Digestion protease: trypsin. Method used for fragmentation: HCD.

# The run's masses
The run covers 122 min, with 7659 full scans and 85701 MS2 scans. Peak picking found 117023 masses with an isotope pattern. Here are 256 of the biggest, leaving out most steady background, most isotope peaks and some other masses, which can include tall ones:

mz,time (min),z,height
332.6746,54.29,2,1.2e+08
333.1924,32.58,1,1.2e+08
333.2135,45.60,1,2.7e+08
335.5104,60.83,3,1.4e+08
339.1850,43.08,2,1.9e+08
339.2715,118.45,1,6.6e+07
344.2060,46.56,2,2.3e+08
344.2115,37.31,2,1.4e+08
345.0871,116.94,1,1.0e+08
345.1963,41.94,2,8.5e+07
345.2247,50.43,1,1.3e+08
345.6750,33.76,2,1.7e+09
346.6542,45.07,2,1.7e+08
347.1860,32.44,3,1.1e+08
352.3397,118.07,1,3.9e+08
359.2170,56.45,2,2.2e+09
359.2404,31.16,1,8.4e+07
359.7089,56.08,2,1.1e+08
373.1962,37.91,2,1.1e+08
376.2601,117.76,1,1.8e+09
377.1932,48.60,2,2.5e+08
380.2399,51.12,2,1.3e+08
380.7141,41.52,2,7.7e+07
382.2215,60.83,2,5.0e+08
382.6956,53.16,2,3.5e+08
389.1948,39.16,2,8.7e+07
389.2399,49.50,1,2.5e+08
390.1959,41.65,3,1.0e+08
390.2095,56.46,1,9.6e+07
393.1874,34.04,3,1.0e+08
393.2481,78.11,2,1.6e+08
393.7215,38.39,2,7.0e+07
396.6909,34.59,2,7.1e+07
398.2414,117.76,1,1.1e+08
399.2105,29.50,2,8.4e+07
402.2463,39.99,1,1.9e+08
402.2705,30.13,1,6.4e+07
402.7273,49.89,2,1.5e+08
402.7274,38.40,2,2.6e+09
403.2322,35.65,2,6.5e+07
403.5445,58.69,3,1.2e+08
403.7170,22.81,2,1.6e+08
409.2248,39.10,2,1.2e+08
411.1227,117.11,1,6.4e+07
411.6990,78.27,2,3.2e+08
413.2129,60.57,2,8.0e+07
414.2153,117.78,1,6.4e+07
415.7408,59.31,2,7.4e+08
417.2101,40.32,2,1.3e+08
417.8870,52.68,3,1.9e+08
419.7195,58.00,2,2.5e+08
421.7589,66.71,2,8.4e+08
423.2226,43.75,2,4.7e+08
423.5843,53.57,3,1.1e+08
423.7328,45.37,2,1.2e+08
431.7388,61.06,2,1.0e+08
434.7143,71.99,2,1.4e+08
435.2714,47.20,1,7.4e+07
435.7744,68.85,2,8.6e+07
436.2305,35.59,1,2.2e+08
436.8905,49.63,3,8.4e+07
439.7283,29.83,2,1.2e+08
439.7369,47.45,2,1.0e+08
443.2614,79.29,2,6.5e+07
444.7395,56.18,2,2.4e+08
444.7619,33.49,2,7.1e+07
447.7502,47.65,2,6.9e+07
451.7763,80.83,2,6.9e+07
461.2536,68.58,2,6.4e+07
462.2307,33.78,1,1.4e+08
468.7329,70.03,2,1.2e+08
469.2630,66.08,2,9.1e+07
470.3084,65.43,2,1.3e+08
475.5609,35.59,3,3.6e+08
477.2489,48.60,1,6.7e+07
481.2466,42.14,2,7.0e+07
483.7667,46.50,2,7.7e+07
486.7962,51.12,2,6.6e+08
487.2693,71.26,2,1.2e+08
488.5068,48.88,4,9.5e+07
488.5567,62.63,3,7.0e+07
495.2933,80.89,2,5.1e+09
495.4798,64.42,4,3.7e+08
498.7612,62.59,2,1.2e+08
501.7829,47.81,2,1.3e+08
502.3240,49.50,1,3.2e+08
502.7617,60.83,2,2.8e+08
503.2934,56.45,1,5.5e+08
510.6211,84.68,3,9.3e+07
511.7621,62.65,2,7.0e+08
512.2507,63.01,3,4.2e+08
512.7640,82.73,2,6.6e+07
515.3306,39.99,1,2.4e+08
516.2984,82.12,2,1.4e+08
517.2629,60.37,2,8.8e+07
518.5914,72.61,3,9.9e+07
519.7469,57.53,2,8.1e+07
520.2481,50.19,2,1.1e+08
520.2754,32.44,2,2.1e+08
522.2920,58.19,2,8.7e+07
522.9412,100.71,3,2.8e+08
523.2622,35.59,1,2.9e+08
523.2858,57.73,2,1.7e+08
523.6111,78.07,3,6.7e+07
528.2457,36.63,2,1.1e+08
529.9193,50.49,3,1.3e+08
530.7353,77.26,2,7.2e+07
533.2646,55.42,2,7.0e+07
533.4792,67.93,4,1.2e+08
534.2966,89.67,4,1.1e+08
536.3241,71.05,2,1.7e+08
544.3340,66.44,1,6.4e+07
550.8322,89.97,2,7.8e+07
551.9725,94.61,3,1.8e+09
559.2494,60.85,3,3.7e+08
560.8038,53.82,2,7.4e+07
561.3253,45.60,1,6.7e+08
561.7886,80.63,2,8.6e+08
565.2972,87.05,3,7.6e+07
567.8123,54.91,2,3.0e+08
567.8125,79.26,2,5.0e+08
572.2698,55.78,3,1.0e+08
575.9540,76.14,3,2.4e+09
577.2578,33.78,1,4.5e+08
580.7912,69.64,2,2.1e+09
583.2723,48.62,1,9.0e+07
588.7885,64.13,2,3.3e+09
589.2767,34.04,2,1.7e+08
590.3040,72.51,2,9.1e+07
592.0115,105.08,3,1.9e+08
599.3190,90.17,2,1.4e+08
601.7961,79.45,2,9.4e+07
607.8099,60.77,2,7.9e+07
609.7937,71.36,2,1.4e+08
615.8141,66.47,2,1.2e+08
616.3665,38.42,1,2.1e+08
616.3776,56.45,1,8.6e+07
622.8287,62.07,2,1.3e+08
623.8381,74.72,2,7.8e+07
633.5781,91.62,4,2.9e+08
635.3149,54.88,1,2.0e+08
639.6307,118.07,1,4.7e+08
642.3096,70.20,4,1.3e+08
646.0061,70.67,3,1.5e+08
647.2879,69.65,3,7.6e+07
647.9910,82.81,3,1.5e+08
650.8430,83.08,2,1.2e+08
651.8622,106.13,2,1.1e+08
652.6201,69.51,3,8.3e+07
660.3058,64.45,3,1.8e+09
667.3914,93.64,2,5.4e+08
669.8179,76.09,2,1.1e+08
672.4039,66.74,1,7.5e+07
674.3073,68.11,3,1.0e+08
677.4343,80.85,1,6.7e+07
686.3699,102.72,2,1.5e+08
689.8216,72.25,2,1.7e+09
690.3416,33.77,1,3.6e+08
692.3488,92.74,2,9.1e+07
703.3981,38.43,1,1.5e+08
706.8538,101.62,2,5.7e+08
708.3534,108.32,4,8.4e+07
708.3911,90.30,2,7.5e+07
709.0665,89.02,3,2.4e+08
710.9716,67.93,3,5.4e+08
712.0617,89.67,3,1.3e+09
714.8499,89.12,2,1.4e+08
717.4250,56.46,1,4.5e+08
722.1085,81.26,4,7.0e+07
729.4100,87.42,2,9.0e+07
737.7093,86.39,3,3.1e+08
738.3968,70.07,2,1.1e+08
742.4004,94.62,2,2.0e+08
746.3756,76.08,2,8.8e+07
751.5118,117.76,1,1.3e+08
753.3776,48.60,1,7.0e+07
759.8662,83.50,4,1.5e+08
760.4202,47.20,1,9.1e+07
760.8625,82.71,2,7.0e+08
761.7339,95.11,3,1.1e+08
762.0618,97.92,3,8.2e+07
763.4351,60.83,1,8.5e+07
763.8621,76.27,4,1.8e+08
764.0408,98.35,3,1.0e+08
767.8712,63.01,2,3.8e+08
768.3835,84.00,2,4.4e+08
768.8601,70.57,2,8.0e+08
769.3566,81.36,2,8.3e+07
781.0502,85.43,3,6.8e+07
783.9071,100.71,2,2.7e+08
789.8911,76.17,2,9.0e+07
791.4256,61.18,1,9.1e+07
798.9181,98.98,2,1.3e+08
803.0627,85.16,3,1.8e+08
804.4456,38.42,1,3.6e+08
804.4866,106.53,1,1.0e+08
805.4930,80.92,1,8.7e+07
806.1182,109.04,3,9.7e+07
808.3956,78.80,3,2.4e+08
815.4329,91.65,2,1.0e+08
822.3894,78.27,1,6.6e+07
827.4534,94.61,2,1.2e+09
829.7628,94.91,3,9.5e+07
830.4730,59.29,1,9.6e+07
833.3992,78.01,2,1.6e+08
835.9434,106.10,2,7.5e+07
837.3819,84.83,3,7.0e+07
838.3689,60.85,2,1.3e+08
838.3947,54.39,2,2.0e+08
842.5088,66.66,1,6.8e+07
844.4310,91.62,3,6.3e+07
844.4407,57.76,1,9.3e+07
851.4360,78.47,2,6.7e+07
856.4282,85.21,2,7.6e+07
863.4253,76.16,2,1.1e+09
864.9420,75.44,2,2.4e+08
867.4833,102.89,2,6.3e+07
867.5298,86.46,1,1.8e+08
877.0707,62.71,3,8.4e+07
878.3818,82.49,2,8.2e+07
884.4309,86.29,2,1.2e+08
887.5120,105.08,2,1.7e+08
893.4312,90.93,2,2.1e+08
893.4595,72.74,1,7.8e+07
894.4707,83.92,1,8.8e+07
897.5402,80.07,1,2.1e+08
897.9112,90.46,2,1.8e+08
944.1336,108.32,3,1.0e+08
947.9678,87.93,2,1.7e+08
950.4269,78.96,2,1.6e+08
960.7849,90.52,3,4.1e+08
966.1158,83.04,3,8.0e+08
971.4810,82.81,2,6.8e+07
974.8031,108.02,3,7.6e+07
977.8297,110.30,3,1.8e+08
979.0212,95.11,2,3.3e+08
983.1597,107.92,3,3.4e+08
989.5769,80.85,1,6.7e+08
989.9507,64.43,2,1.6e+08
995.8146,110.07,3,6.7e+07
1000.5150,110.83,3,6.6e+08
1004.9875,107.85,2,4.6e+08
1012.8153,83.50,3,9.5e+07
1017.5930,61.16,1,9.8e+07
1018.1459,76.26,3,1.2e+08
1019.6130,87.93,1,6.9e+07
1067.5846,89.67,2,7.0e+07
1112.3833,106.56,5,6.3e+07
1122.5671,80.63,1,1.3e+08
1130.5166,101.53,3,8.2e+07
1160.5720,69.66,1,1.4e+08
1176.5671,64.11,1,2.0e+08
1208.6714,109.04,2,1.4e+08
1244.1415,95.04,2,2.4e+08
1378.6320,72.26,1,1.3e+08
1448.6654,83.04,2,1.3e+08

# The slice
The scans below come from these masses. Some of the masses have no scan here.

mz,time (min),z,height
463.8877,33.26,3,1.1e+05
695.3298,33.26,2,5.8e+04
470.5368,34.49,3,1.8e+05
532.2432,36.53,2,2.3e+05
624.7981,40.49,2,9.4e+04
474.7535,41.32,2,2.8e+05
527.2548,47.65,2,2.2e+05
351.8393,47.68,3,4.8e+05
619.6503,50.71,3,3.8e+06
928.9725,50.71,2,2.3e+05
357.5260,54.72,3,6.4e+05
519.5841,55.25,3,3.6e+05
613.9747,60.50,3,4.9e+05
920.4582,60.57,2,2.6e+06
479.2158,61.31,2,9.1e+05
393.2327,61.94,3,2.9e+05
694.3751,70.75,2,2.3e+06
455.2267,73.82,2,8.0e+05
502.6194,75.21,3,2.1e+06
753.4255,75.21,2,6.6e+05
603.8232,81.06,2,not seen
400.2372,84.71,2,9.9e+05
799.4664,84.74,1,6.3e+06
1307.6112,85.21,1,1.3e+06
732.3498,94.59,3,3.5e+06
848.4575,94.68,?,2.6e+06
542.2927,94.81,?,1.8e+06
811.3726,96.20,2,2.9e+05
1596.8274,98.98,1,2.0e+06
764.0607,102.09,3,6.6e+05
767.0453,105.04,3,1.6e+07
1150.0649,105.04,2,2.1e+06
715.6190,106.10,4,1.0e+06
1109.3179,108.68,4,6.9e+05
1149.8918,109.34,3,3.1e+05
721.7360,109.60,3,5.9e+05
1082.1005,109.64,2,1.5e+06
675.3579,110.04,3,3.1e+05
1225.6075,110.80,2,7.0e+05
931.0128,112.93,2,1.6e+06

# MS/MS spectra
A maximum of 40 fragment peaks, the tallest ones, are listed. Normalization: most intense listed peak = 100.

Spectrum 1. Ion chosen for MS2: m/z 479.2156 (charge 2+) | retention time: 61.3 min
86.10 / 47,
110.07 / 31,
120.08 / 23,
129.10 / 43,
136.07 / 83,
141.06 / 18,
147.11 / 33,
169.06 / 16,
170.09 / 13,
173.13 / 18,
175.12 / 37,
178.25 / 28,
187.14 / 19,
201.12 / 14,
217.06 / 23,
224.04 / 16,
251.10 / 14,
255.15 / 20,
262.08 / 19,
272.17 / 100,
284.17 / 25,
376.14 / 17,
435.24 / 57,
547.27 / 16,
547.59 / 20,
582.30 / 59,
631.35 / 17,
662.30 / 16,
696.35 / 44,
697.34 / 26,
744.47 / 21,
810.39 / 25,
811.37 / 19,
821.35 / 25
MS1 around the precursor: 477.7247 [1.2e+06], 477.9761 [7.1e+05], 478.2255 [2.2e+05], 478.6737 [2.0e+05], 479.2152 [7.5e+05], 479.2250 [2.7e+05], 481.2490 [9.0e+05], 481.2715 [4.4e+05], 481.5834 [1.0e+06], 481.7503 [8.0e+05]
Explained peaks: {"120.08": "immonium F", "136.07": "immonium Y", "175.12": "y1", "255.15": "y2-NH3", "262.08": "b2", "272.17": "y2", "376.14": "b3", "435.24": "y3", "582.30": "y4", "696.35": "y5", "810.39": "y6"}
Candidates, best first: {"M[Oxidation]NNFYPR": "99%"}

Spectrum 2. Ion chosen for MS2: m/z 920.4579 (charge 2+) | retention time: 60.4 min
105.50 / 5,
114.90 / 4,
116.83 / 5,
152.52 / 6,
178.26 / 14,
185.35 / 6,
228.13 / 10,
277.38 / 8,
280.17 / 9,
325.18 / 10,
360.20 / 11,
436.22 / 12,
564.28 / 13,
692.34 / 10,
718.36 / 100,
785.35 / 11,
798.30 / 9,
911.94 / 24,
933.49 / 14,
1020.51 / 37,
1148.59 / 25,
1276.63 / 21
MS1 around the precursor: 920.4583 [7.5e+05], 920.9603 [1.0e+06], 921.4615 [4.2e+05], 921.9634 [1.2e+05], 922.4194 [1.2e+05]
Explained peaks: {"228.13": "VQ internal", "280.17": "a3", "325.18": "PVQ internal", "360.20": "y4", "436.22": "b4", "564.28": "b5", "718.36": "y7", "911.94": "parent-NH3(2+)", "933.49": "y9", "1276.63": "y12"}
Candidates, best first: {"[Gln->pyro-Glu]-QPVQQQQSSKPNFGAGR": "90%"}

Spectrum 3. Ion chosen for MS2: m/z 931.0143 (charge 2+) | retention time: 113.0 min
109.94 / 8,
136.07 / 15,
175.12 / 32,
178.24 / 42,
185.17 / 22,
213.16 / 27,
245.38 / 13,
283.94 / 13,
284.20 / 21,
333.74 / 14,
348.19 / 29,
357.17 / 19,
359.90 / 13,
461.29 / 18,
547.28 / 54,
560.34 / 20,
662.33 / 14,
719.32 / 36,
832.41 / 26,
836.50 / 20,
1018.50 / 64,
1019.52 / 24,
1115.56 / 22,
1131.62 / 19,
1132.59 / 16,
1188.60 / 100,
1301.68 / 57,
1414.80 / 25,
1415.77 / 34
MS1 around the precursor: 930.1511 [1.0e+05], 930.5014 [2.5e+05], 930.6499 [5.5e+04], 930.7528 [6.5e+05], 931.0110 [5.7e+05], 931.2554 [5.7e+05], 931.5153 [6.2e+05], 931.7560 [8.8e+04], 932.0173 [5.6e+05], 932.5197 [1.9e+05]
Explained peaks: {"136.07": "immonium Y", "175.12": "y1", "185.17": "a2", "213.16": "b2", "284.20": "b3", "547.28": "y5", "560.34": "b5", "719.32": "y7", "832.41": "y8", "1018.50": "y9", "1188.60": "y11", "1301.68": "y12"}
Candidates, best first: {"VLAYLLGLWIGDGLSDR": "99%"}

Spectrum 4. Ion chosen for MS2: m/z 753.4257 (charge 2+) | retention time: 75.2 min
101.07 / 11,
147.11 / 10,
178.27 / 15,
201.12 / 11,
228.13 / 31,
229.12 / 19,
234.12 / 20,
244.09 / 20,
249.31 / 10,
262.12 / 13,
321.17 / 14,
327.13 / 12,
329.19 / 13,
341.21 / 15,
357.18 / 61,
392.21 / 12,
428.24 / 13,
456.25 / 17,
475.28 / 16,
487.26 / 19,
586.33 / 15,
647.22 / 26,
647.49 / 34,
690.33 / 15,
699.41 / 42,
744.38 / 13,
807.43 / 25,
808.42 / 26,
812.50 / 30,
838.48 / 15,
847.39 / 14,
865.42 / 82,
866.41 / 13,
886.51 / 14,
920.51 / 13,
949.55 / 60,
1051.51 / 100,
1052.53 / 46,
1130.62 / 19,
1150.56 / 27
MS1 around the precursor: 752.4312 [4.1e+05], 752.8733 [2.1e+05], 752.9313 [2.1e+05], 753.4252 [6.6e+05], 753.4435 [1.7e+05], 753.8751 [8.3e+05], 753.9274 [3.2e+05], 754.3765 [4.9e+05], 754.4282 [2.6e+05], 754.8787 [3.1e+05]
Explained peaks: {"228.13": "b2", "329.19": "y3", "357.18": "b3", "475.28": "y9(2+)", "487.26": "y5", "586.33": "y6", "699.41": "y7", "807.43": "b7", "812.50": "y8", "920.51": "b8", "949.55": "y9"}
Candidates, best first: {"LNETVHILVGTPGR": "99%"}

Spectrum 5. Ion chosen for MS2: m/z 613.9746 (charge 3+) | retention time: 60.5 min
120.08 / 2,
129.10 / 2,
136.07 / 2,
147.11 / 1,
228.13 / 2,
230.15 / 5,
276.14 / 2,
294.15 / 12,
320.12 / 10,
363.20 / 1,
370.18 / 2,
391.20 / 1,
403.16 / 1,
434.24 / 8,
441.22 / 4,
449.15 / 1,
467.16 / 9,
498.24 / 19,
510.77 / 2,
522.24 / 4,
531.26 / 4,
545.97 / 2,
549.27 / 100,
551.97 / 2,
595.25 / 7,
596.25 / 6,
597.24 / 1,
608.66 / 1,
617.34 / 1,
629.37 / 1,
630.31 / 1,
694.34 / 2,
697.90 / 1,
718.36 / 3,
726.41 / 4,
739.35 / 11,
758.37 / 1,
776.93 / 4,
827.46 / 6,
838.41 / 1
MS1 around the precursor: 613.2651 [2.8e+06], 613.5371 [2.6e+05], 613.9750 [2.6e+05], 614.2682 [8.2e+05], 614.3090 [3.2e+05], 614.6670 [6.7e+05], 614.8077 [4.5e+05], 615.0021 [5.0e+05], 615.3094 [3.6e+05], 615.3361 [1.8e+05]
Explained peaks: {"120.08": "immonium F", "510.77": "y10(2+)", "630.31": "y12-NH3(2+)", "694.34": "y13-NH3(2+)", "718.36": "y7", "758.37": "y14-NH3(2+)"}
Candidates, best first: {"[Gln->pyro-Glu]-QPVQQQQSSKPNFGAGR": "60%", "anything else": "40%"}

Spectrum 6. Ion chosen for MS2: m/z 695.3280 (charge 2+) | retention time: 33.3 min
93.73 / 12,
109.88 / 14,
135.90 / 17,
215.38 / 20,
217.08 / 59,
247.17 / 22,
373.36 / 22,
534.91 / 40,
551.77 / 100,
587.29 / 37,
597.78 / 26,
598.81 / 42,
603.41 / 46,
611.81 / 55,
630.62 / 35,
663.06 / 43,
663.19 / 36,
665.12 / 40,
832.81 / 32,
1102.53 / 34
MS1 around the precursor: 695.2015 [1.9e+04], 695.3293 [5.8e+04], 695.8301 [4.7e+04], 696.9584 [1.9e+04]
Explained peaks: {"217.08": "b2", "551.77": "y10(2+)", "587.29": "y11(2+)", "1102.53": "y10"}
Candidates, best first: {"SEAPKEEAGETNK": "60%", "anything else": "40%"}

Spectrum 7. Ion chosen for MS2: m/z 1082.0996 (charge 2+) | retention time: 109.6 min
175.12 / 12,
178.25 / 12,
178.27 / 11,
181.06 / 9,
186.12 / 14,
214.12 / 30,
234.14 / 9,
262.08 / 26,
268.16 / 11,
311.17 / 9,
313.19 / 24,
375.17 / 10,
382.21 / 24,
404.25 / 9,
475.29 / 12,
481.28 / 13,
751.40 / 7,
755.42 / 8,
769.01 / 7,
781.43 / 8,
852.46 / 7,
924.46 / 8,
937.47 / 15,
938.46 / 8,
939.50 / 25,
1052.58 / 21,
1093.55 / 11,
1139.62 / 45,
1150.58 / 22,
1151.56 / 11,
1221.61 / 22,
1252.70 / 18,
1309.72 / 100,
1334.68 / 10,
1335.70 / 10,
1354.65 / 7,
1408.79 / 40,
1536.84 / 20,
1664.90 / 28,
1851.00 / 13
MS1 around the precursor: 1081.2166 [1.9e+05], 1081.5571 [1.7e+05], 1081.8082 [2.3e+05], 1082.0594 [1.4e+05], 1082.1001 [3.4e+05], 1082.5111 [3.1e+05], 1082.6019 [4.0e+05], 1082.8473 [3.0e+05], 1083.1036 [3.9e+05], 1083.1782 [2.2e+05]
Explained peaks: {"175.12": "y1", "186.12": "a2", "214.12": "b2", "313.19": "b3", "382.21": "b4-H2O", "481.28": "b5-H2O", "781.43": "y6", "852.46": "y7", "939.50": "y8", "1052.58": "y9", "1139.62": "y10", "1252.70": "y11", "1309.72": "y12", "1408.79": "y13", "1536.84": "y14", "1664.90": "y15", "1851.00": "y17"}
Candidates, best first: {"NVVSVQQVGLSLSAAQFLFR": "99%"}

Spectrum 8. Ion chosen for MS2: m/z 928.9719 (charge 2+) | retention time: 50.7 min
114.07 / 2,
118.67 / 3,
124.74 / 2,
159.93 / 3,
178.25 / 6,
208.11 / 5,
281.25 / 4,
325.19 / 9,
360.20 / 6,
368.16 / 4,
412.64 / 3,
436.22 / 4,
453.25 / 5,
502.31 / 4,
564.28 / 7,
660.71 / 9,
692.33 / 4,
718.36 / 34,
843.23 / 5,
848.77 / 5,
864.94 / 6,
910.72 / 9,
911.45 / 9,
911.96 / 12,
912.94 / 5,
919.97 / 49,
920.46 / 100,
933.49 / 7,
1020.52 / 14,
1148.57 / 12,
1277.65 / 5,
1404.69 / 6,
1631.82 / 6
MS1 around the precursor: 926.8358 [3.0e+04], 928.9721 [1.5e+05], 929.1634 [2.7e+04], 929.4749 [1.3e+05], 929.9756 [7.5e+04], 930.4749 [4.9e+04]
Against scan 2, this peptide measures about 17.03 Da heavier. Recurring here: scan 2's y4, y7 and y9. Shifted by that mass: that scan's b4 to 453.25.
Explained peaks: {"208.11": "b2-H2O", "325.19": "b3", "360.20": "y4", "436.22": "b4-NH3", "453.25": "b4", "564.28": "b5-NH3", "692.33": "b6-NH3", "718.36": "y7", "864.94": "y16(2+)", "919.97": "parent-H2O(2+)", "920.46": "parent-NH3(2+)", "933.49": "y9", "1020.52": "y10", "1148.57": "y11", "1404.69": "y13", "1631.82": "y15"}
Candidates, best first: {"QPVQQQQSSKPNFGAGR": "99%"}

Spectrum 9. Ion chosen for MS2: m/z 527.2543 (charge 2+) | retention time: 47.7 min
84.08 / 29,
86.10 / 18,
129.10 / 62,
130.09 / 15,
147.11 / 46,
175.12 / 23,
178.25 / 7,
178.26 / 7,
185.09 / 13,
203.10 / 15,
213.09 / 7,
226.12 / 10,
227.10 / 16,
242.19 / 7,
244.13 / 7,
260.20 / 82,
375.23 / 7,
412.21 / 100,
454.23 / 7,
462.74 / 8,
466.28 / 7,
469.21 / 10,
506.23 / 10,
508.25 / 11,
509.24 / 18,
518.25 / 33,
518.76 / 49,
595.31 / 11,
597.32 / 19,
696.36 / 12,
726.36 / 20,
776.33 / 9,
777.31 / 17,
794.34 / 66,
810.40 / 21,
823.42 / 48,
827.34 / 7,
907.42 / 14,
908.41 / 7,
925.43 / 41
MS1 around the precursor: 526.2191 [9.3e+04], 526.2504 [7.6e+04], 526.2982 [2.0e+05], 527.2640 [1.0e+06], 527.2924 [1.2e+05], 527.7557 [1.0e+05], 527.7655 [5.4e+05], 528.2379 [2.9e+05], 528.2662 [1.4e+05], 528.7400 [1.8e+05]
Explained peaks: {"84.08": "immonium K-NH3", "175.12": "y1", "203.10": "a2", "213.09": "b2-H2O", "412.21": "y6(2+)", "462.74": "y7(2+)", "466.28": "y3", "518.25": "parent-H2O(2+)", "597.32": "y4", "726.36": "y5", "823.42": "y6"}
Candidates, best first: {"ETPEMYKR": "99%"}
Likely interfering peptide: KDNTGYDLK [z=2] - y1 147.11, b2 244.13, y2 260.20, y3 375.23, y5 595.31, y6 696.36, b7 794.34, y7 810.40, b8 907.42, y8 925.43

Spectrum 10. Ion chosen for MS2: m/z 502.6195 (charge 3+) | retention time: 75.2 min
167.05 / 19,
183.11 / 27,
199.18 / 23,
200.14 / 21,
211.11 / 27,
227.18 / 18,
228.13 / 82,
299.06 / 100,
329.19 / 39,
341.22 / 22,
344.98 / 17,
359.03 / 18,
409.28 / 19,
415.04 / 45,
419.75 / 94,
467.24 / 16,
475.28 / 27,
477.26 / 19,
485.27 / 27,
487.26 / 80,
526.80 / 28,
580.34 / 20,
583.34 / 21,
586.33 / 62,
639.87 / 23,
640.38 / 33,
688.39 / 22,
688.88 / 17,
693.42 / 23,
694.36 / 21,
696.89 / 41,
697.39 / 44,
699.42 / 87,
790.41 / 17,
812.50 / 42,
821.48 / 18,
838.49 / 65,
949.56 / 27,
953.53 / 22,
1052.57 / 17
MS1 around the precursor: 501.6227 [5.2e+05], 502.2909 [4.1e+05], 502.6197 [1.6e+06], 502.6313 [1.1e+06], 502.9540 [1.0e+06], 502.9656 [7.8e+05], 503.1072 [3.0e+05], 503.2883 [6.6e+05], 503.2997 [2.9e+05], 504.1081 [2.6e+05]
The same neutral mass as scan 4, at another charge and at about the same time. Recurring here: that scan's b2, y3, y5, y6, y7, y8, y9 and y9(2+).
Explained peaks: {"199.18": "IL-CO internal", "200.14": "a2", "211.11": "b2-NH3", "227.18": "IL internal", "228.13": "b2", "329.19": "y3", "475.28": "y9(2+)", "487.26": "y5", "580.34": "b11-H2O(2+)", "586.33": "y6", "639.87": "y12(2+)", "640.38": "y12(2+) isotope", "694.36": "b6", "696.89": "y13(2+)", "697.39": "y13(2+) isotope", "699.42": "y7", "790.41": "b7-NH3", "812.50": "y8", "949.56": "y9"}
Candidates, best first: {"LNETVHILVGTPGR": "99%"}

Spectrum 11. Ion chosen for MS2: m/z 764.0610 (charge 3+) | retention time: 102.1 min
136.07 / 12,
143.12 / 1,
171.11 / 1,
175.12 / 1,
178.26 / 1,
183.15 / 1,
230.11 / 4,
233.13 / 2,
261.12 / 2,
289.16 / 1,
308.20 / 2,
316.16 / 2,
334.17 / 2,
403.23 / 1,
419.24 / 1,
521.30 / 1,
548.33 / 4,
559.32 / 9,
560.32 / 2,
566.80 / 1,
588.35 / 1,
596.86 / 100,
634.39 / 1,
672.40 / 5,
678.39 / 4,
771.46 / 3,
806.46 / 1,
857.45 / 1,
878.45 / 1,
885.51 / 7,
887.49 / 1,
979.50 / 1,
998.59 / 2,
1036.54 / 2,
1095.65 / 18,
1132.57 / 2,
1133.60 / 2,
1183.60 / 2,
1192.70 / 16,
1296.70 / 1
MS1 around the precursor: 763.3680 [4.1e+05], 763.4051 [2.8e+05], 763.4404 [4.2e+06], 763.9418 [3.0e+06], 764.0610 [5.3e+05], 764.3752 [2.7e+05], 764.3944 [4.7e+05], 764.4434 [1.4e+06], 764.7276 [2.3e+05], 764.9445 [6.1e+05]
Explained peaks: {"136.07": "immonium Y", "419.24": "b3", "566.80": "y9(2+)", "806.46": "y6", "857.45": "b7", "1132.57": "y9"}
Candidates, best first: {"YVRPPPM[Oxidation]LTSPNDFLNWVK": "60%", "anything else": "40%"}

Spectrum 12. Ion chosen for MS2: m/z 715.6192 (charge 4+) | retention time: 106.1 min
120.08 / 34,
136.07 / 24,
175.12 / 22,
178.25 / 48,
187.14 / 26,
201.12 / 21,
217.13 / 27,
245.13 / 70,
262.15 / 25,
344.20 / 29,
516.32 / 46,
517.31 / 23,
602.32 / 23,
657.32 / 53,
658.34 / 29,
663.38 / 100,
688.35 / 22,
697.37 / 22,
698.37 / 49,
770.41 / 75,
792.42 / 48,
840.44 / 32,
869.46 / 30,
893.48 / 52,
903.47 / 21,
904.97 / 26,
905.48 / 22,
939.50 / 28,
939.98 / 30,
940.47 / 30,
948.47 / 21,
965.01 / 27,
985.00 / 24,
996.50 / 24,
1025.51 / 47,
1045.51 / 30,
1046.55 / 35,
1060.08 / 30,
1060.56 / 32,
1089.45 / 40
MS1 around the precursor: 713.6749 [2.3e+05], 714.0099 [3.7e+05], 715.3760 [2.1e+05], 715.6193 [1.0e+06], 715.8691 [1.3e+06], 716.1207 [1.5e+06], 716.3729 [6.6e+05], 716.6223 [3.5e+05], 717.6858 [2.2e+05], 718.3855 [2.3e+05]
Explained peaks: {"120.08": "immonium F", "175.12": "y1", "516.32": "y4", "657.32": "b7", "663.38": "y5", "770.41": "b8", "792.42": "y6", "840.44": "b16(2+)", "869.46": "b9", "893.48": "y7", "903.47": "y15(2+)", "904.97": "b17(2+)", "939.98": "b18-NH3(2+)", "948.47": "b18(2+)", "1025.51": "b20-H2O(2+)"}
Candidates, best first: {"KAAEEAGIVANFIHLDESATEFEVLR": "90%"}

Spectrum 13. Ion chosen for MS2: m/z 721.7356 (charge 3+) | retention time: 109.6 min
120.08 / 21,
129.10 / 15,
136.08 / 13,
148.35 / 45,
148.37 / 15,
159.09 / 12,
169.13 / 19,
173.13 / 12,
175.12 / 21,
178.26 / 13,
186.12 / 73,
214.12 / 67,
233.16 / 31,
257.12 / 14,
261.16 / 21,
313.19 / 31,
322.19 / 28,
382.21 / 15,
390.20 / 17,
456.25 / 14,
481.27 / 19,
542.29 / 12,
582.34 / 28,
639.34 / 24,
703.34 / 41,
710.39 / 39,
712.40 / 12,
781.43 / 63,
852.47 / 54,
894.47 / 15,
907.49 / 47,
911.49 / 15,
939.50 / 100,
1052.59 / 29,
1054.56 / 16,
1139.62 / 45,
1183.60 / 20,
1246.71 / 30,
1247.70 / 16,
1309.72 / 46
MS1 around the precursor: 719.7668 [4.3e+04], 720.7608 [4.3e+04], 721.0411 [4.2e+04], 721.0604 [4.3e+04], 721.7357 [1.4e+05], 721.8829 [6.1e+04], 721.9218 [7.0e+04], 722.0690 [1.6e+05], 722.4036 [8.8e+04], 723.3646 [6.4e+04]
Same neutral mass as scan 7, in a different charge state and at about the same time. Recurring here: that scan's b3, y1, y6, y7, y8, y9, y10 and y12.
Explained peaks: {"120.08": "immonium F", "175.12": "y1", "186.12": "a2", "214.12": "b2", "233.16": "FL-CO internal", "257.12": "QQ internal", "261.16": "FL internal", "313.19": "b3", "322.19": "y2", "382.21": "b4-H2O", "481.27": "b5-H2O", "582.34": "y4", "710.39": "y5", "781.43": "y6", "852.47": "y7", "894.47": "b9-NH3", "911.49": "b9", "939.50": "y8", "1052.59": "y9", "1139.62": "y10", "1309.72": "y12"}
Candidates, best first: {"NVVSVQQVGLSLSAAQFLFR": "99%"}

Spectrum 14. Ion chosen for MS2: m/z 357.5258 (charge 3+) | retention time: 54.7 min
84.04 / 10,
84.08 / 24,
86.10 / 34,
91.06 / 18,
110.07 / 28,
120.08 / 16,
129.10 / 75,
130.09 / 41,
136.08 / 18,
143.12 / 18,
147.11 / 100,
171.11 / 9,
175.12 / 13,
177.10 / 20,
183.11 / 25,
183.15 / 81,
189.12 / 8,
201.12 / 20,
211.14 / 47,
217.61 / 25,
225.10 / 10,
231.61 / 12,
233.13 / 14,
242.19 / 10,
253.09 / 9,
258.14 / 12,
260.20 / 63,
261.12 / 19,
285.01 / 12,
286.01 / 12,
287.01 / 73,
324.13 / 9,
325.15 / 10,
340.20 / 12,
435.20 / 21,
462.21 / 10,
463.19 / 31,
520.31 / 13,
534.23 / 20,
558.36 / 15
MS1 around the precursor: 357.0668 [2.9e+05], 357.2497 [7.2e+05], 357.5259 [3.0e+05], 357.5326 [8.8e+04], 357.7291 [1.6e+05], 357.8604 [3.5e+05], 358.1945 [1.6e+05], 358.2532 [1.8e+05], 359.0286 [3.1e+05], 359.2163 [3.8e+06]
Explained peaks: {"84.04": "immonium Q-NH3", "84.08": "immonium K-NH3", "86.10": "immonium L/I", "110.07": "immonium H", "129.10": "y1-H2O", "130.09": "y1-NH3", "136.08": "immonium Y", "147.11": "y1", "231.61": "b4-H2O(2+)", "242.19": "y2-H2O", "260.20": "y2", "324.13": "DHA internal", "325.15": "b3-H2O", "462.21": "b4-H2O", "463.19": "b4-NH3", "520.31": "y4", "534.23": "b5-NH3"}
Candidates, best first: {"QVDHAPYLK": "90%"}

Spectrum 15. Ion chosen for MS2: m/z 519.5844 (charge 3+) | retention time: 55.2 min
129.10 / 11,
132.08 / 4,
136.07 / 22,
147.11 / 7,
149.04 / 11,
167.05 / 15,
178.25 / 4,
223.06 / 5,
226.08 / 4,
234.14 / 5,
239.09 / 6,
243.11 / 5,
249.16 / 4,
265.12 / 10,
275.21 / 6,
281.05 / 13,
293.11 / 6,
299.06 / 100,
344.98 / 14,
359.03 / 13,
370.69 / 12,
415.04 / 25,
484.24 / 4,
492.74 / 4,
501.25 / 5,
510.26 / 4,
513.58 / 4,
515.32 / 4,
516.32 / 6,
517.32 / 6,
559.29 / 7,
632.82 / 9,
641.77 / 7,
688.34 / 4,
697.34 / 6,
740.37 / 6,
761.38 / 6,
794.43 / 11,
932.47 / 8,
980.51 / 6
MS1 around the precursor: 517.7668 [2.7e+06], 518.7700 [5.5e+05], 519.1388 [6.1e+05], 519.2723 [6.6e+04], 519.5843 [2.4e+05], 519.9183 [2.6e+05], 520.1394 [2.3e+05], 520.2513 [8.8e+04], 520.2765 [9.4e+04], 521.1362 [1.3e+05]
Explained peaks: {"129.10": "y1-H2O", "136.07": "immonium Y", "147.11": "y1", "265.12": "a2", "275.21": "y2", "293.11": "b2", "513.58": "parent-H2O(3+)", "559.29": "y9(2+)", "632.82": "y10(2+)", "641.77": "b10(2+)", "688.34": "y11-H2O(2+)", "697.34": "y11(2+)", "794.43": "y6", "980.51": "y8"}
Candidates, best first: {"YEFHGEEFKDKK": "99%"}

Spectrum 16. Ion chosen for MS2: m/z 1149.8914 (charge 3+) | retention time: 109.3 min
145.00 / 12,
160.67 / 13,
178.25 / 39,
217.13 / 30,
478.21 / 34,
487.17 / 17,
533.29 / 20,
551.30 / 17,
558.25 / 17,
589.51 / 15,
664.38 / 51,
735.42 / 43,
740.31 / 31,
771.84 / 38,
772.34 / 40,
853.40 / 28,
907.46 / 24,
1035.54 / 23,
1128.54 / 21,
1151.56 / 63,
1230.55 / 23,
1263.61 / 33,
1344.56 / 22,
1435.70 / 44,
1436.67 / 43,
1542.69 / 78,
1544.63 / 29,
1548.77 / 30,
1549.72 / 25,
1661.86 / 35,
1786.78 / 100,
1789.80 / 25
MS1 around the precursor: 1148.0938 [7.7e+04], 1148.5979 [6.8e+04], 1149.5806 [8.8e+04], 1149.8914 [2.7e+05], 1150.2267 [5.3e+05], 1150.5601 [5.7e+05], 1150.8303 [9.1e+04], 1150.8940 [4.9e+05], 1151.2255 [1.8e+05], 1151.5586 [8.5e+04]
Explained peaks: {"478.21": "y3", "533.29": "b5-H2O", "551.30": "b5", "558.25": "PFPTD internal", "664.38": "b6", "735.42": "b7", "740.31": "y5", "771.84": "y12(2+)", "772.34": "y12(2+) isotope", "853.40": "y6", "907.46": "b9", "1035.54": "b10", "1128.54": "y8", "1151.56": "b22-H2O(2+)", "1263.61": "b12", "1435.70": "b14", "1542.69": "y12", "1548.77": "b15", "1661.86": "b16", "1786.78": "y14"}
Candidates, best first: {"HINSVLAGDQDIGDLLPFPTDTFQLFDEC[+71.0371]R": "90%"}

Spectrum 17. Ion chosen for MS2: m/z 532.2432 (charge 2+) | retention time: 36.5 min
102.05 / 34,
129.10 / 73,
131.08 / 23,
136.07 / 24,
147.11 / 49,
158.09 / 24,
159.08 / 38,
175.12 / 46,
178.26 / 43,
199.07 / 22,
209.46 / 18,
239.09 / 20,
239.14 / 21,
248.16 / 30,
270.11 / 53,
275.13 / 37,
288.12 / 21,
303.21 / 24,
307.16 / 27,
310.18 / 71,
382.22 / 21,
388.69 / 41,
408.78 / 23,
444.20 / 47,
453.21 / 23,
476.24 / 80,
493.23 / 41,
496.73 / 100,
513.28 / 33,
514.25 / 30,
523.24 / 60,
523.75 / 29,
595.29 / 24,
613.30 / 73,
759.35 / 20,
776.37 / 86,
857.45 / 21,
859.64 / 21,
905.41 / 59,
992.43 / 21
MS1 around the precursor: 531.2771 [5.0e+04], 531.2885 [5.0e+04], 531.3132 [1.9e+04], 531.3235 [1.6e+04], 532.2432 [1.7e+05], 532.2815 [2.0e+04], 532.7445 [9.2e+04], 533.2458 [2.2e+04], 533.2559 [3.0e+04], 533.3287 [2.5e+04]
Explained peaks: {"102.05": "immonium E", "129.10": "y1-H2O", "131.08": "a2", "136.07": "immonium Y", "147.11": "y1", "159.08": "b2", "248.16": "y2", "270.11": "b3-H2O", "288.12": "b3", "307.16": "y5(2+)", "388.69": "y6(2+)", "444.20": "y7-H2O(2+)", "453.21": "y7(2+)", "476.24": "y4", "496.73": "y8(2+)", "523.24": "parent-H2O(2+)", "595.29": "y5-H2O", "613.30": "y5", "759.35": "y6-NH3", "776.37": "y6", "905.41": "y7", "992.43": "y8"}
Candidates, best first: {"ASEYHNNTK": "99%"}

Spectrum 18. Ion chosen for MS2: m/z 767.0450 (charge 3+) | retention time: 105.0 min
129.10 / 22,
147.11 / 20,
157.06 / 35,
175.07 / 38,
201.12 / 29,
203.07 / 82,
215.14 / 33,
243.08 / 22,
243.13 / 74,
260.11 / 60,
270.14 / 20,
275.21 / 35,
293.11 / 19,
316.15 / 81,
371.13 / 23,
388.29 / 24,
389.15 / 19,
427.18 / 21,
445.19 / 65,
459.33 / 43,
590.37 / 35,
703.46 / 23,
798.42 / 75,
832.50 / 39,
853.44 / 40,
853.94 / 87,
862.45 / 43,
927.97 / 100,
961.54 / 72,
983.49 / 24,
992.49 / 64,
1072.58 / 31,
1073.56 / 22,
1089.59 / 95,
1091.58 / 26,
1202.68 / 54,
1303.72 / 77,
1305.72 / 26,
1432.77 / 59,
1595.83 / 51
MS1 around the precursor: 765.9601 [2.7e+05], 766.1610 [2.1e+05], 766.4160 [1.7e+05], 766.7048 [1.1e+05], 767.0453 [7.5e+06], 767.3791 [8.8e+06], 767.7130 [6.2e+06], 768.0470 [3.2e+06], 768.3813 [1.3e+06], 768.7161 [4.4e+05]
Explained peaks: {"129.10": "y1-H2O", "147.11": "y1", "175.07": "a2", "203.07": "b2", "215.14": "TL internal", "243.13": "LE internal", "260.11": "MQ internal", "275.21": "y2", "293.11": "YE internal", "316.15": "b3", "371.13": "EMQ-H2O internal", "388.29": "y3", "389.15": "EMQ internal", "427.18": "b4-H2O", "445.19": "b4", "459.33": "y4", "590.37": "y5", "703.46": "y6", "798.42": "y13(2+)", "832.50": "y7", "853.44": "y14-H2O(2+)", "853.94": "y14-NH3(2+)", "862.45": "y14(2+)", "927.97": "y15(2+)", "961.54": "y8", "983.49": "y16-H2O(2+)", "992.49": "y16(2+)", "1072.58": "y9-NH3", "1089.59": "y9", "1202.68": "y10", "1303.72": "y11", "1432.77": "y12", "1595.83": "y13"}
Candidates, best first: {"SDLEMQYETLQEELMALKK": "99%"}

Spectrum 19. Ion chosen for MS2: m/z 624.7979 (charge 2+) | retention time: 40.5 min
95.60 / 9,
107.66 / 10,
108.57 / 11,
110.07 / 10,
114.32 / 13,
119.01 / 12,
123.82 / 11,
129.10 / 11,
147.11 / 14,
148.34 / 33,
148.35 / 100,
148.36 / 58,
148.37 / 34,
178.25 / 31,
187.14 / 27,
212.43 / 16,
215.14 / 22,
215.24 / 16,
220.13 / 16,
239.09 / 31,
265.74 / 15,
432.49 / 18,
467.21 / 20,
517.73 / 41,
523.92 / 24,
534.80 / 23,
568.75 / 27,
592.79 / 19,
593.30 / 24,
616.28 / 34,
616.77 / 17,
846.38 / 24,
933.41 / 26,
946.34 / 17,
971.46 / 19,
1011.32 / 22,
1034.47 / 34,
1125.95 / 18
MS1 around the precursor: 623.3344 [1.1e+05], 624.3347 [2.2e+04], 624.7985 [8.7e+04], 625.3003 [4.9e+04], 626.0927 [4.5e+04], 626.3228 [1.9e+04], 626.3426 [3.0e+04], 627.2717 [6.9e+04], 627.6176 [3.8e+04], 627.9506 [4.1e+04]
Explained peaks: {"110.07": "immonium H", "129.10": "y1-H2O", "147.11": "y1", "187.14": "a2", "215.14": "b2", "467.21": "y8(2+)", "517.73": "y9(2+)", "616.28": "y5", "846.38": "y7", "933.41": "y8", "1034.47": "y9"}
Candidates, best first: {"LTTSETAHNM[Oxidation]K": "95%"}

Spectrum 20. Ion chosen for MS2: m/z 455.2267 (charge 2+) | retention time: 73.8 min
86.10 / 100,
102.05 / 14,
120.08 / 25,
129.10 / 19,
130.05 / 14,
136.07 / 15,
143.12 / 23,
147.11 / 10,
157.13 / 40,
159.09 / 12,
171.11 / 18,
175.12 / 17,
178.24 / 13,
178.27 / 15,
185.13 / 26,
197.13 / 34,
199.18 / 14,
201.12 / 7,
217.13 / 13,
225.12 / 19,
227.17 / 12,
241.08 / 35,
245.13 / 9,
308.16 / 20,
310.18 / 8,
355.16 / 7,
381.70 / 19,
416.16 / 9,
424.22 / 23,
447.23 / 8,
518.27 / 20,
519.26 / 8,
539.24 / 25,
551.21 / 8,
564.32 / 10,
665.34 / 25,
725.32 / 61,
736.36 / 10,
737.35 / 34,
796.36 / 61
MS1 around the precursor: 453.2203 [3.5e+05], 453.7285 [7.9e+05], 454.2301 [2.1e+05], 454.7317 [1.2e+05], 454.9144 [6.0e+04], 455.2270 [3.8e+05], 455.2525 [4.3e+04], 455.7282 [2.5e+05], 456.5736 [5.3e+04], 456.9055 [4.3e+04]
Explained peaks: {"86.10": "immonium L/I", "129.10": "y1-H2O", "136.07": "immonium Y", "147.11": "y1", "157.13": "a2", "159.09": "immonium W", "185.13": "b2", "310.18": "y2", "416.16": "WDN internal", "424.22": "y3", "539.24": "y4", "725.32": "y5", "796.36": "y6"}
Candidates, best first: {"IAWDNYK": "99%"}

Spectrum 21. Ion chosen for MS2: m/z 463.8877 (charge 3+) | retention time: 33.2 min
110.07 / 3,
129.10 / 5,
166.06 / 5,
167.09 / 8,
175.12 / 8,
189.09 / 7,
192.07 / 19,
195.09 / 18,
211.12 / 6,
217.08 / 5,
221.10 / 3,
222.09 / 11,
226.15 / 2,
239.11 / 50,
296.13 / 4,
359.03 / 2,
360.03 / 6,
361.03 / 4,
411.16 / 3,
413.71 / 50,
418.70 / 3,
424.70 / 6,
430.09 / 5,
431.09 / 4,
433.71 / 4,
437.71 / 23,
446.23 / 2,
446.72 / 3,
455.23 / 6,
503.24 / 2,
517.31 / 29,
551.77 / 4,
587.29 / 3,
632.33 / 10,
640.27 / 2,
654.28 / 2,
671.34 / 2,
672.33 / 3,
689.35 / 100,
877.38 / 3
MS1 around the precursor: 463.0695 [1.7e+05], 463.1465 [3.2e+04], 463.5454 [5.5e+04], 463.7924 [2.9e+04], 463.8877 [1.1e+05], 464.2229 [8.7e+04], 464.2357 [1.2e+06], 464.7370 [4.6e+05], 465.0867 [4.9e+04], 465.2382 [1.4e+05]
Explained peaks: {"129.10": "y1-H2O", "189.09": "a2", "217.08": "b2", "503.24": "y9(2+)", "551.77": "y10(2+)", "587.29": "y11(2+)", "877.38": "y8"}
Candidates, best first: {"SEAPKEEAGETNK": "90%"}

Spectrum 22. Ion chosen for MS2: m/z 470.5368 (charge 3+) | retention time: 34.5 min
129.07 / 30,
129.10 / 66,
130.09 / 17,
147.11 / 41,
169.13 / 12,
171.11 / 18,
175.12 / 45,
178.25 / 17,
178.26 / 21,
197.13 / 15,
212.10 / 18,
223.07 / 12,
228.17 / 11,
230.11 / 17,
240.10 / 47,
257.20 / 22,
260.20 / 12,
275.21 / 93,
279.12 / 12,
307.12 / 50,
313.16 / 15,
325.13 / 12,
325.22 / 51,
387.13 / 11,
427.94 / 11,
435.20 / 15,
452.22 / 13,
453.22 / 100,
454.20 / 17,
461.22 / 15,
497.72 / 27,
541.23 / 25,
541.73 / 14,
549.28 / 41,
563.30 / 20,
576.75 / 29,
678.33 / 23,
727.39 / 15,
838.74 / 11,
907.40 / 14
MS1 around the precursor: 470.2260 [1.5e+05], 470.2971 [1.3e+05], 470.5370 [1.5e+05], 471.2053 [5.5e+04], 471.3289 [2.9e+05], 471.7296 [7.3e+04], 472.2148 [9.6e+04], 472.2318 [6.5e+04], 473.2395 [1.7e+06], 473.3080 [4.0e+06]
Explained peaks: {"129.10": "y1-H2O", "130.09": "y1-NH3", "147.11": "y1", "230.11": "a2", "240.10": "b2-H2O", "454.20": "y7(2+)", "497.72": "y8(2+)", "541.23": "y9(2+)", "563.30": "y4", "576.75": "y10(2+)", "678.33": "y5", "907.40": "y7"}
Candidates, best first: {"EQASSNDDMERK": "99%"}

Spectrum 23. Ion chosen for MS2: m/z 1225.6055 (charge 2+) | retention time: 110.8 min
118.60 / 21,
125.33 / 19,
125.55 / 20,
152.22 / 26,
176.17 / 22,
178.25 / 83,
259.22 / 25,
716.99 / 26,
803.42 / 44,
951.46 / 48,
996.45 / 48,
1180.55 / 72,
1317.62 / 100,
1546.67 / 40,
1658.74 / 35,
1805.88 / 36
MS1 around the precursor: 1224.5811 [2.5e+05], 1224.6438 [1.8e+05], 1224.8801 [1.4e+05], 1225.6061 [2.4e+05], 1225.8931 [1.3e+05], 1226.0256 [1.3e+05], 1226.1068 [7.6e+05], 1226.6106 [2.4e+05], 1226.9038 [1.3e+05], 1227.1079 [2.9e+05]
Explained peaks: {"951.46": "y16-NH3(2+)", "996.45": "y8", "1180.55": "y10", "1317.62": "y11", "1805.88": "y15"}
Candidates, best first: {"MTVAELFLDIHAIYEEQQGSR": "60%", "anything else": "40%"}

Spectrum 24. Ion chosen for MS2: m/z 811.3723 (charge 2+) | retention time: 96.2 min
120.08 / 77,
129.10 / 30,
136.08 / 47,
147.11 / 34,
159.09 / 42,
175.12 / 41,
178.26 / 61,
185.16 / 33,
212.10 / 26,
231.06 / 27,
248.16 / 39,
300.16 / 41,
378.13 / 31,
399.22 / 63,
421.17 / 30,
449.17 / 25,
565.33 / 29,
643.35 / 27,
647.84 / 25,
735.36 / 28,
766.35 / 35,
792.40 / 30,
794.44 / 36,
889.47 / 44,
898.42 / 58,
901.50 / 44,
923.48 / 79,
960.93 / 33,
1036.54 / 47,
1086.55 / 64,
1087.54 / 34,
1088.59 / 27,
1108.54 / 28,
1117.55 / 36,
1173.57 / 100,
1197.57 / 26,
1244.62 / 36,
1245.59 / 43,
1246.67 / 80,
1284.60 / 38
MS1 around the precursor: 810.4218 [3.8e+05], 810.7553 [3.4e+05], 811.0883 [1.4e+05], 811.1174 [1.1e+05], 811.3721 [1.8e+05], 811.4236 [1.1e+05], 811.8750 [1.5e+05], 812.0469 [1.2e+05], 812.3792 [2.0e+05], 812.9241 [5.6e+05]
Explained peaks: {"120.08": "immonium F", "129.10": "y1-H2O", "136.08": "immonium Y", "147.11": "y1", "231.06": "b2", "248.16": "y2", "378.13": "b3", "421.17": "a4", "449.17": "b4", "565.33": "y5", "794.44": "y7", "923.48": "y8", "1086.55": "y9", "1173.57": "y10", "1244.62": "y11"}
Candidates, best first: {"N[Deamidated]DFASYETQFGITK": "95%"}

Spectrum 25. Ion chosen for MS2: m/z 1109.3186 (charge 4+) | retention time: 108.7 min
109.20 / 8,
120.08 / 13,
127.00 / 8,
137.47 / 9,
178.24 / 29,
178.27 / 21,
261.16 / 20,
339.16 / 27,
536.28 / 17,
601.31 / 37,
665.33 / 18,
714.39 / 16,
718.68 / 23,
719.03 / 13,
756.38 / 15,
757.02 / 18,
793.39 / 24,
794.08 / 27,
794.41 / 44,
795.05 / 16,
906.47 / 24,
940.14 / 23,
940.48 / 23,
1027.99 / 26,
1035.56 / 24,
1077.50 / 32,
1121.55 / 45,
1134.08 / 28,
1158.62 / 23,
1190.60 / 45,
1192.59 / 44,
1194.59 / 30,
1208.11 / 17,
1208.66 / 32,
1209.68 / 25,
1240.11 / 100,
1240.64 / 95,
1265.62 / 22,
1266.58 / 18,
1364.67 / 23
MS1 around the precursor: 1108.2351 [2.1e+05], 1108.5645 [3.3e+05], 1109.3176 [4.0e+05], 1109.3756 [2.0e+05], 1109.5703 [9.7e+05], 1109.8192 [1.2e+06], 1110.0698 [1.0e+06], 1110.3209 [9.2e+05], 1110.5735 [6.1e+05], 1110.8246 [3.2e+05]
Explained peaks: {"120.08": "immonium F", "261.16": "y2", "536.28": "y4", "665.33": "y5", "718.68": "b19(3+)", "756.38": "b20(3+)", "793.39": "y6", "794.08": "b21(3+)", "794.41": "b21(3+) isotope", "906.47": "y7", "1027.99": "b18(2+)", "1077.50": "b19(2+)", "1121.55": "y9", "1134.08": "b20(2+)", "1190.60": "b21(2+)", "1192.59": "y10", "1240.11": "b22(2+)"}
Candidates, best first: {"[Acetyl]-M[Oxidation]DAYSTRPLTLSHGSLEHVLLVPTASFFIASQLQEQFNK": "90%"}

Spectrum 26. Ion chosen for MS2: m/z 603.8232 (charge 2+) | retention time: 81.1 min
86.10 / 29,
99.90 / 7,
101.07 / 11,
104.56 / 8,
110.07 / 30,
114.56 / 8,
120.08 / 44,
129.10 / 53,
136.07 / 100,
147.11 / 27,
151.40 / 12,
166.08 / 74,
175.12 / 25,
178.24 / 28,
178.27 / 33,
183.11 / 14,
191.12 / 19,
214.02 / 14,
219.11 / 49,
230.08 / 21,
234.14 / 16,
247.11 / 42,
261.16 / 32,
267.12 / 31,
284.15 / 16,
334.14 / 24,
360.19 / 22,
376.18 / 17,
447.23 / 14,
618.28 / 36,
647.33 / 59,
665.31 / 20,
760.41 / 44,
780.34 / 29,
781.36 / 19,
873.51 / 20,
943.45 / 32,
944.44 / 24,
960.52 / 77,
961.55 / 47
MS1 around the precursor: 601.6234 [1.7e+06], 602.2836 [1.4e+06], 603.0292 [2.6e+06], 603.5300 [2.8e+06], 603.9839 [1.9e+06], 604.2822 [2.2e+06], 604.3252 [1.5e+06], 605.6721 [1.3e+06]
Explained peaks: {"86.10": "immonium L/I", "129.10": "y1-H2O", "147.11": "y1", "183.11": "b2-CH4SO", "247.11": "b2", "261.16": "y2", "334.14": "b3", "376.18": "y3", "447.23": "b4", "647.33": "y6", "760.41": "y7", "873.51": "y8", "960.52": "y9"}
Candidates, best first: {"VM[Oxidation]SLLGTIDNK": "99%"}

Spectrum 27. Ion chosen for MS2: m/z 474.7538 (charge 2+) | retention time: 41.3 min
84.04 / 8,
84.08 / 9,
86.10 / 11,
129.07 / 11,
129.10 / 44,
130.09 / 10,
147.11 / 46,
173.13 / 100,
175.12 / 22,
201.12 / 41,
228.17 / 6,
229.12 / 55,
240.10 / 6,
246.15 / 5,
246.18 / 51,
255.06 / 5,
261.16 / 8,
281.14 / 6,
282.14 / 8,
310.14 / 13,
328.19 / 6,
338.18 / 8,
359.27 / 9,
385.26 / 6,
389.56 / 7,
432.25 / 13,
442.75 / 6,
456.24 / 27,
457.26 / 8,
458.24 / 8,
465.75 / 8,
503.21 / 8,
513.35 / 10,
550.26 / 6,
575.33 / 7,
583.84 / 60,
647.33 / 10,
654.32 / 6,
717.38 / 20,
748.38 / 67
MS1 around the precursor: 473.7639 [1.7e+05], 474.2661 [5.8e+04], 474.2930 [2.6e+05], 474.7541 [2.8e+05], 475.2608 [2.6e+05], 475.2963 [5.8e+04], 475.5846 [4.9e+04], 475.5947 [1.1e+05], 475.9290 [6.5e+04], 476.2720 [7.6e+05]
Explained peaks: {"84.08": "immonium K-NH3", "129.10": "y1-H2O", "130.09": "y1-NH3", "147.11": "y1", "173.13": "a2", "201.12": "b2", "228.17": "y2-H2O", "246.18": "y2", "465.75": "parent-H2O(2+)", "647.33": "y6", "748.38": "y7"}
Candidates, best first: {"TVTTNADVK": "99%"}

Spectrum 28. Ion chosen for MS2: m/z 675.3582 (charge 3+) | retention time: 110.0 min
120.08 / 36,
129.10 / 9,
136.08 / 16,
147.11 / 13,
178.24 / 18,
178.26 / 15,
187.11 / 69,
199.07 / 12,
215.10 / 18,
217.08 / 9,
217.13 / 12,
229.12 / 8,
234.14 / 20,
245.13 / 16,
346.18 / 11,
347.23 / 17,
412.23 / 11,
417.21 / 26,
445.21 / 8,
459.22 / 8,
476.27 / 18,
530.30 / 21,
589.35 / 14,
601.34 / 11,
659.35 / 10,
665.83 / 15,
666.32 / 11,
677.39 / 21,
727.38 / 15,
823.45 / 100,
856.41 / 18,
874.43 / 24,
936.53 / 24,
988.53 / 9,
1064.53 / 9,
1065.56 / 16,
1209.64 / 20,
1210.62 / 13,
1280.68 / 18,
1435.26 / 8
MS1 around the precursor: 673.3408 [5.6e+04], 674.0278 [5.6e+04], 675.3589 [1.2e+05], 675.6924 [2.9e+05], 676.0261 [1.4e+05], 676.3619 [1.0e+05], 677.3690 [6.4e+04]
Explained peaks: {"120.08": "immonium F", "129.10": "y1-H2O", "147.11": "y1", "187.11": "a2", "199.07": "SE-H2O internal", "215.10": "b2", "217.08": "SE internal", "217.13": "PF-CO internal", "234.14": "y2", "245.13": "PF internal", "346.18": "PFT internal", "347.23": "y3", "412.23": "y7(2+)", "417.21": "PFTA internal", "459.22": "b4", "476.27": "y4", "589.35": "y5", "659.35": "y6-NH3", "823.45": "y7", "936.53": "y8", "1065.56": "y9", "1209.64": "y11", "1280.68": "y12"}
Candidates, best first: {"DVPFTAIAGSEIFSLELSK": "99%"}

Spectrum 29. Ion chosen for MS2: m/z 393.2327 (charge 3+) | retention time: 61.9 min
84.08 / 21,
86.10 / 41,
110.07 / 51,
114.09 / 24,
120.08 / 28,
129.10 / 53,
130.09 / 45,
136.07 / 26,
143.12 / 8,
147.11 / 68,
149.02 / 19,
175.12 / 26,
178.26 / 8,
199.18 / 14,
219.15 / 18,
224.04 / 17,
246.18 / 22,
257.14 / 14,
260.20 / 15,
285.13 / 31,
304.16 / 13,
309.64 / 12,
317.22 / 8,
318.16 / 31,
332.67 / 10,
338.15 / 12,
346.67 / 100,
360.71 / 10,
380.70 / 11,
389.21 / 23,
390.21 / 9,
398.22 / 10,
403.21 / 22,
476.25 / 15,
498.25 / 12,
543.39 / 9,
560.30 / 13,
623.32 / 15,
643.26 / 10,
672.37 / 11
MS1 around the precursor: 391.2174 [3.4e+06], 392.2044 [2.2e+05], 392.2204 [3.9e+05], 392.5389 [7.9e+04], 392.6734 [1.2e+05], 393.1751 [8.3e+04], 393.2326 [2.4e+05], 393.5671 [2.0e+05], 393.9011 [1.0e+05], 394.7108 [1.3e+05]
Explained peaks: {"84.08": "immonium K-NH3", "86.10": "immonium L/I", "110.07": "immonium H", "120.08": "immonium F", "129.10": "y1-H2O", "130.09": "y1-NH3", "147.11": "y1", "257.14": "a2", "260.20": "y2", "285.13": "b2", "309.64": "b5-NH3(2+)", "318.16": "b5(2+)", "338.15": "b6-NH3(2+)", "346.67": "b6(2+)", "403.21": "b7(2+)", "498.25": "b4", "543.39": "y5"}
Candidates, best first: {"HFVNHGILIK": "99%"}

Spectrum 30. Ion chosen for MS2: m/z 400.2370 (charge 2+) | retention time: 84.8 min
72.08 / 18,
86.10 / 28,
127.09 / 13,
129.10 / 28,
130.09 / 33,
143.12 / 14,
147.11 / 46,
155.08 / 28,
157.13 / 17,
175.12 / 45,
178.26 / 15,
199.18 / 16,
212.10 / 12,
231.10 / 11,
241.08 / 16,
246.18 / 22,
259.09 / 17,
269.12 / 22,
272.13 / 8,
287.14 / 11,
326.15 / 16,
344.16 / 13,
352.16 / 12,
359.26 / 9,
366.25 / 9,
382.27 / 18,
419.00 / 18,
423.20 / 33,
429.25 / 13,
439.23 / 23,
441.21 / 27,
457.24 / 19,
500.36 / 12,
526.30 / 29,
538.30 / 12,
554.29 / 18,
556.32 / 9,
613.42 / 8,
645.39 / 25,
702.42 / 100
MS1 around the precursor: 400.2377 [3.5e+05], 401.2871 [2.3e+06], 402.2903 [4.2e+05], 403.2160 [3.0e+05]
Explained peaks: {"72.08": "immonium V", "86.10": "immonium L/I", "127.09": "a2", "129.10": "y1-H2O", "130.09": "y1-NH3", "147.11": "y1", "155.08": "b2", "212.10": "b3", "246.18": "y2", "269.12": "b4", "287.14": "GGTA internal", "352.16": "b5-H2O", "359.26": "y3", "423.20": "b6-H2O", "441.21": "b6", "554.29": "b7", "645.39": "y7", "702.42": "y8"}
Candidates, best first: {"PGGGTALVK": "99%"}

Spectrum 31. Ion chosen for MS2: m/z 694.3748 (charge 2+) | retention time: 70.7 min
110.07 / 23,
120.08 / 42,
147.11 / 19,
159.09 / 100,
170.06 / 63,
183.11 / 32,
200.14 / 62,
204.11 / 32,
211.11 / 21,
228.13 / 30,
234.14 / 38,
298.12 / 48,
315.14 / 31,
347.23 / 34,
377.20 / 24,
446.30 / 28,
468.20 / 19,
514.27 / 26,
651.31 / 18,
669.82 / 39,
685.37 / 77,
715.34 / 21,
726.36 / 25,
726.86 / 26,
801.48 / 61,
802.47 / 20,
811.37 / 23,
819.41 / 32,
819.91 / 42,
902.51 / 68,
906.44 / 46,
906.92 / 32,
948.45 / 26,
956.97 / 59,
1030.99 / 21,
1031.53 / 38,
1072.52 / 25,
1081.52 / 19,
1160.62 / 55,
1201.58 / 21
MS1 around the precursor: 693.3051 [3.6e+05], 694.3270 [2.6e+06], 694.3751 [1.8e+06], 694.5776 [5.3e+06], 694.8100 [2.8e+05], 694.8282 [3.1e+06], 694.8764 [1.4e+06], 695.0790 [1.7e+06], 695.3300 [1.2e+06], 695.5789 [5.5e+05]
Explained peaks: {"147.11": "y1", "200.14": "a2", "211.11": "b2-NH3", "228.13": "b2", "234.14": "y2", "347.23": "y3", "446.30": "y4", "685.37": "parent-H2O(2+)", "801.48": "y8", "811.37": "b8-H2O", "1160.62": "y11"}
Candidates, best first: {"QVEETGANIVLSK": "99%"}

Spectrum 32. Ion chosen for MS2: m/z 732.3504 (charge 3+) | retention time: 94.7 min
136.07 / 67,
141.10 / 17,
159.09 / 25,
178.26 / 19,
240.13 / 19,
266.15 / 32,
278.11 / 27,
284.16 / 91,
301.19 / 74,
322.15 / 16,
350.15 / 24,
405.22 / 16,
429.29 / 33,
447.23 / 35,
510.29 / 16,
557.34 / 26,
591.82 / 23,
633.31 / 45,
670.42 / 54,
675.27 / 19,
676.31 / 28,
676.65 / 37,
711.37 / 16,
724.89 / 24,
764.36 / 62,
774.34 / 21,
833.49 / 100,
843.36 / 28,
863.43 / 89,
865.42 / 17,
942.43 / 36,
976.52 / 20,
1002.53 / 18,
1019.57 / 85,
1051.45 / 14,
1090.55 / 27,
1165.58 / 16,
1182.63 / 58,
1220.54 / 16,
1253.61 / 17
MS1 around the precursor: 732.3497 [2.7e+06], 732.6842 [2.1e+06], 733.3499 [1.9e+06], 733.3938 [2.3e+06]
Explained peaks: {"136.07": "immonium Y", "141.10": "a2", "266.15": "b3", "633.31": "y5", "675.27": "PM[Oxidation]ISDD internal", "764.36": "y6", "843.36": "b8", "863.43": "y7", "942.43": "b9", "976.52": "y8", "1090.55": "y9", "1253.61": "y10"}
Candidates, best first: {"PAPM[Oxidation]ISDDVYNIVMENKDK": "90%"}

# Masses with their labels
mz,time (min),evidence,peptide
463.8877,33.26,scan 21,SEAPKEEAGETNK
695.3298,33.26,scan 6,SEAPKEEAGETNK (uncertain)
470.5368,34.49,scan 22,EQASSNDDMERK
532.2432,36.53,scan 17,ASEYHNNTK
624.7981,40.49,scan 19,LTTSETAHNM[Oxidation]K
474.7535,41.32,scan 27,TVTTNADVK
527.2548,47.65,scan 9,ETPEMYKR
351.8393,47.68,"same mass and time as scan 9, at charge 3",ETPEMYKR
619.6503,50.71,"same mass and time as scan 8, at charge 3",QPVQQQQSSKPNFGAGR
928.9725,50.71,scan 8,QPVQQQQSSKPNFGAGR
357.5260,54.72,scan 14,QVDHAPYLK
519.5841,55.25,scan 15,YEFHGEEFKDKK
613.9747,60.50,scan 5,[Gln->pyro-Glu]-QPVQQQQSSKPNFGAGR (uncertain)
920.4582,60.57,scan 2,[Gln->pyro-Glu]-QPVQQQQSSKPNFGAGR
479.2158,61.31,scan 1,M[Oxidation]NNFYPR
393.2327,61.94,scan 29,HFVNHGILIK
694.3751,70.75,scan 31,QVEETGANIVLSK
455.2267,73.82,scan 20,IAWDNYK
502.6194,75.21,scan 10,LNETVHILVGTPGR
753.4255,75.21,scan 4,LNETVHILVGTPGR
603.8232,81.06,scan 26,VM[Oxidation]SLLGTIDNK
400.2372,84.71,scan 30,PGGGTALVK
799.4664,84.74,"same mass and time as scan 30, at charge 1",PGGGTALVK
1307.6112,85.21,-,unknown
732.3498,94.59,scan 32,PAPM[Oxidation]ISDDVYNIVMENKDK
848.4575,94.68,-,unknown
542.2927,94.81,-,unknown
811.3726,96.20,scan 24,N[Deamidated]DFASYETQFGITK
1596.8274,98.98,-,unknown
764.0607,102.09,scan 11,YVRPPPM[Oxidation]LTSPNDFLNWVK (uncertain)
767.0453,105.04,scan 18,SDLEMQYETLQEELMALKK
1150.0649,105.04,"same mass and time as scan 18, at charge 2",SDLEMQYETLQEELMALKK
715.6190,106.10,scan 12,KAAEEAGIVANFIHLDESATEFEVLR
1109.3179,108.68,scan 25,[Acetyl]-M[Oxidation]DAYSTRPLTLSHGSLEHVLLVPTASFFIASQLQEQFNK
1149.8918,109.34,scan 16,HINSVLAGDQDIGDLLPFPTDTFQLFDEC[+71.0371]R
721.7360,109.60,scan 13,NVVSVQQVGLSLSAAQFLFR
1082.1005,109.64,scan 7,NVVSVQQVGLSLSAAQFLFR
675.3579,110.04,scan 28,DVPFTAIAGSEIFSLELSK
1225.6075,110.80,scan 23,MTVAELFLDIHAIYEEQQGSR (uncertain)
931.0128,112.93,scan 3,VLAYLLGLWIGDGLSDR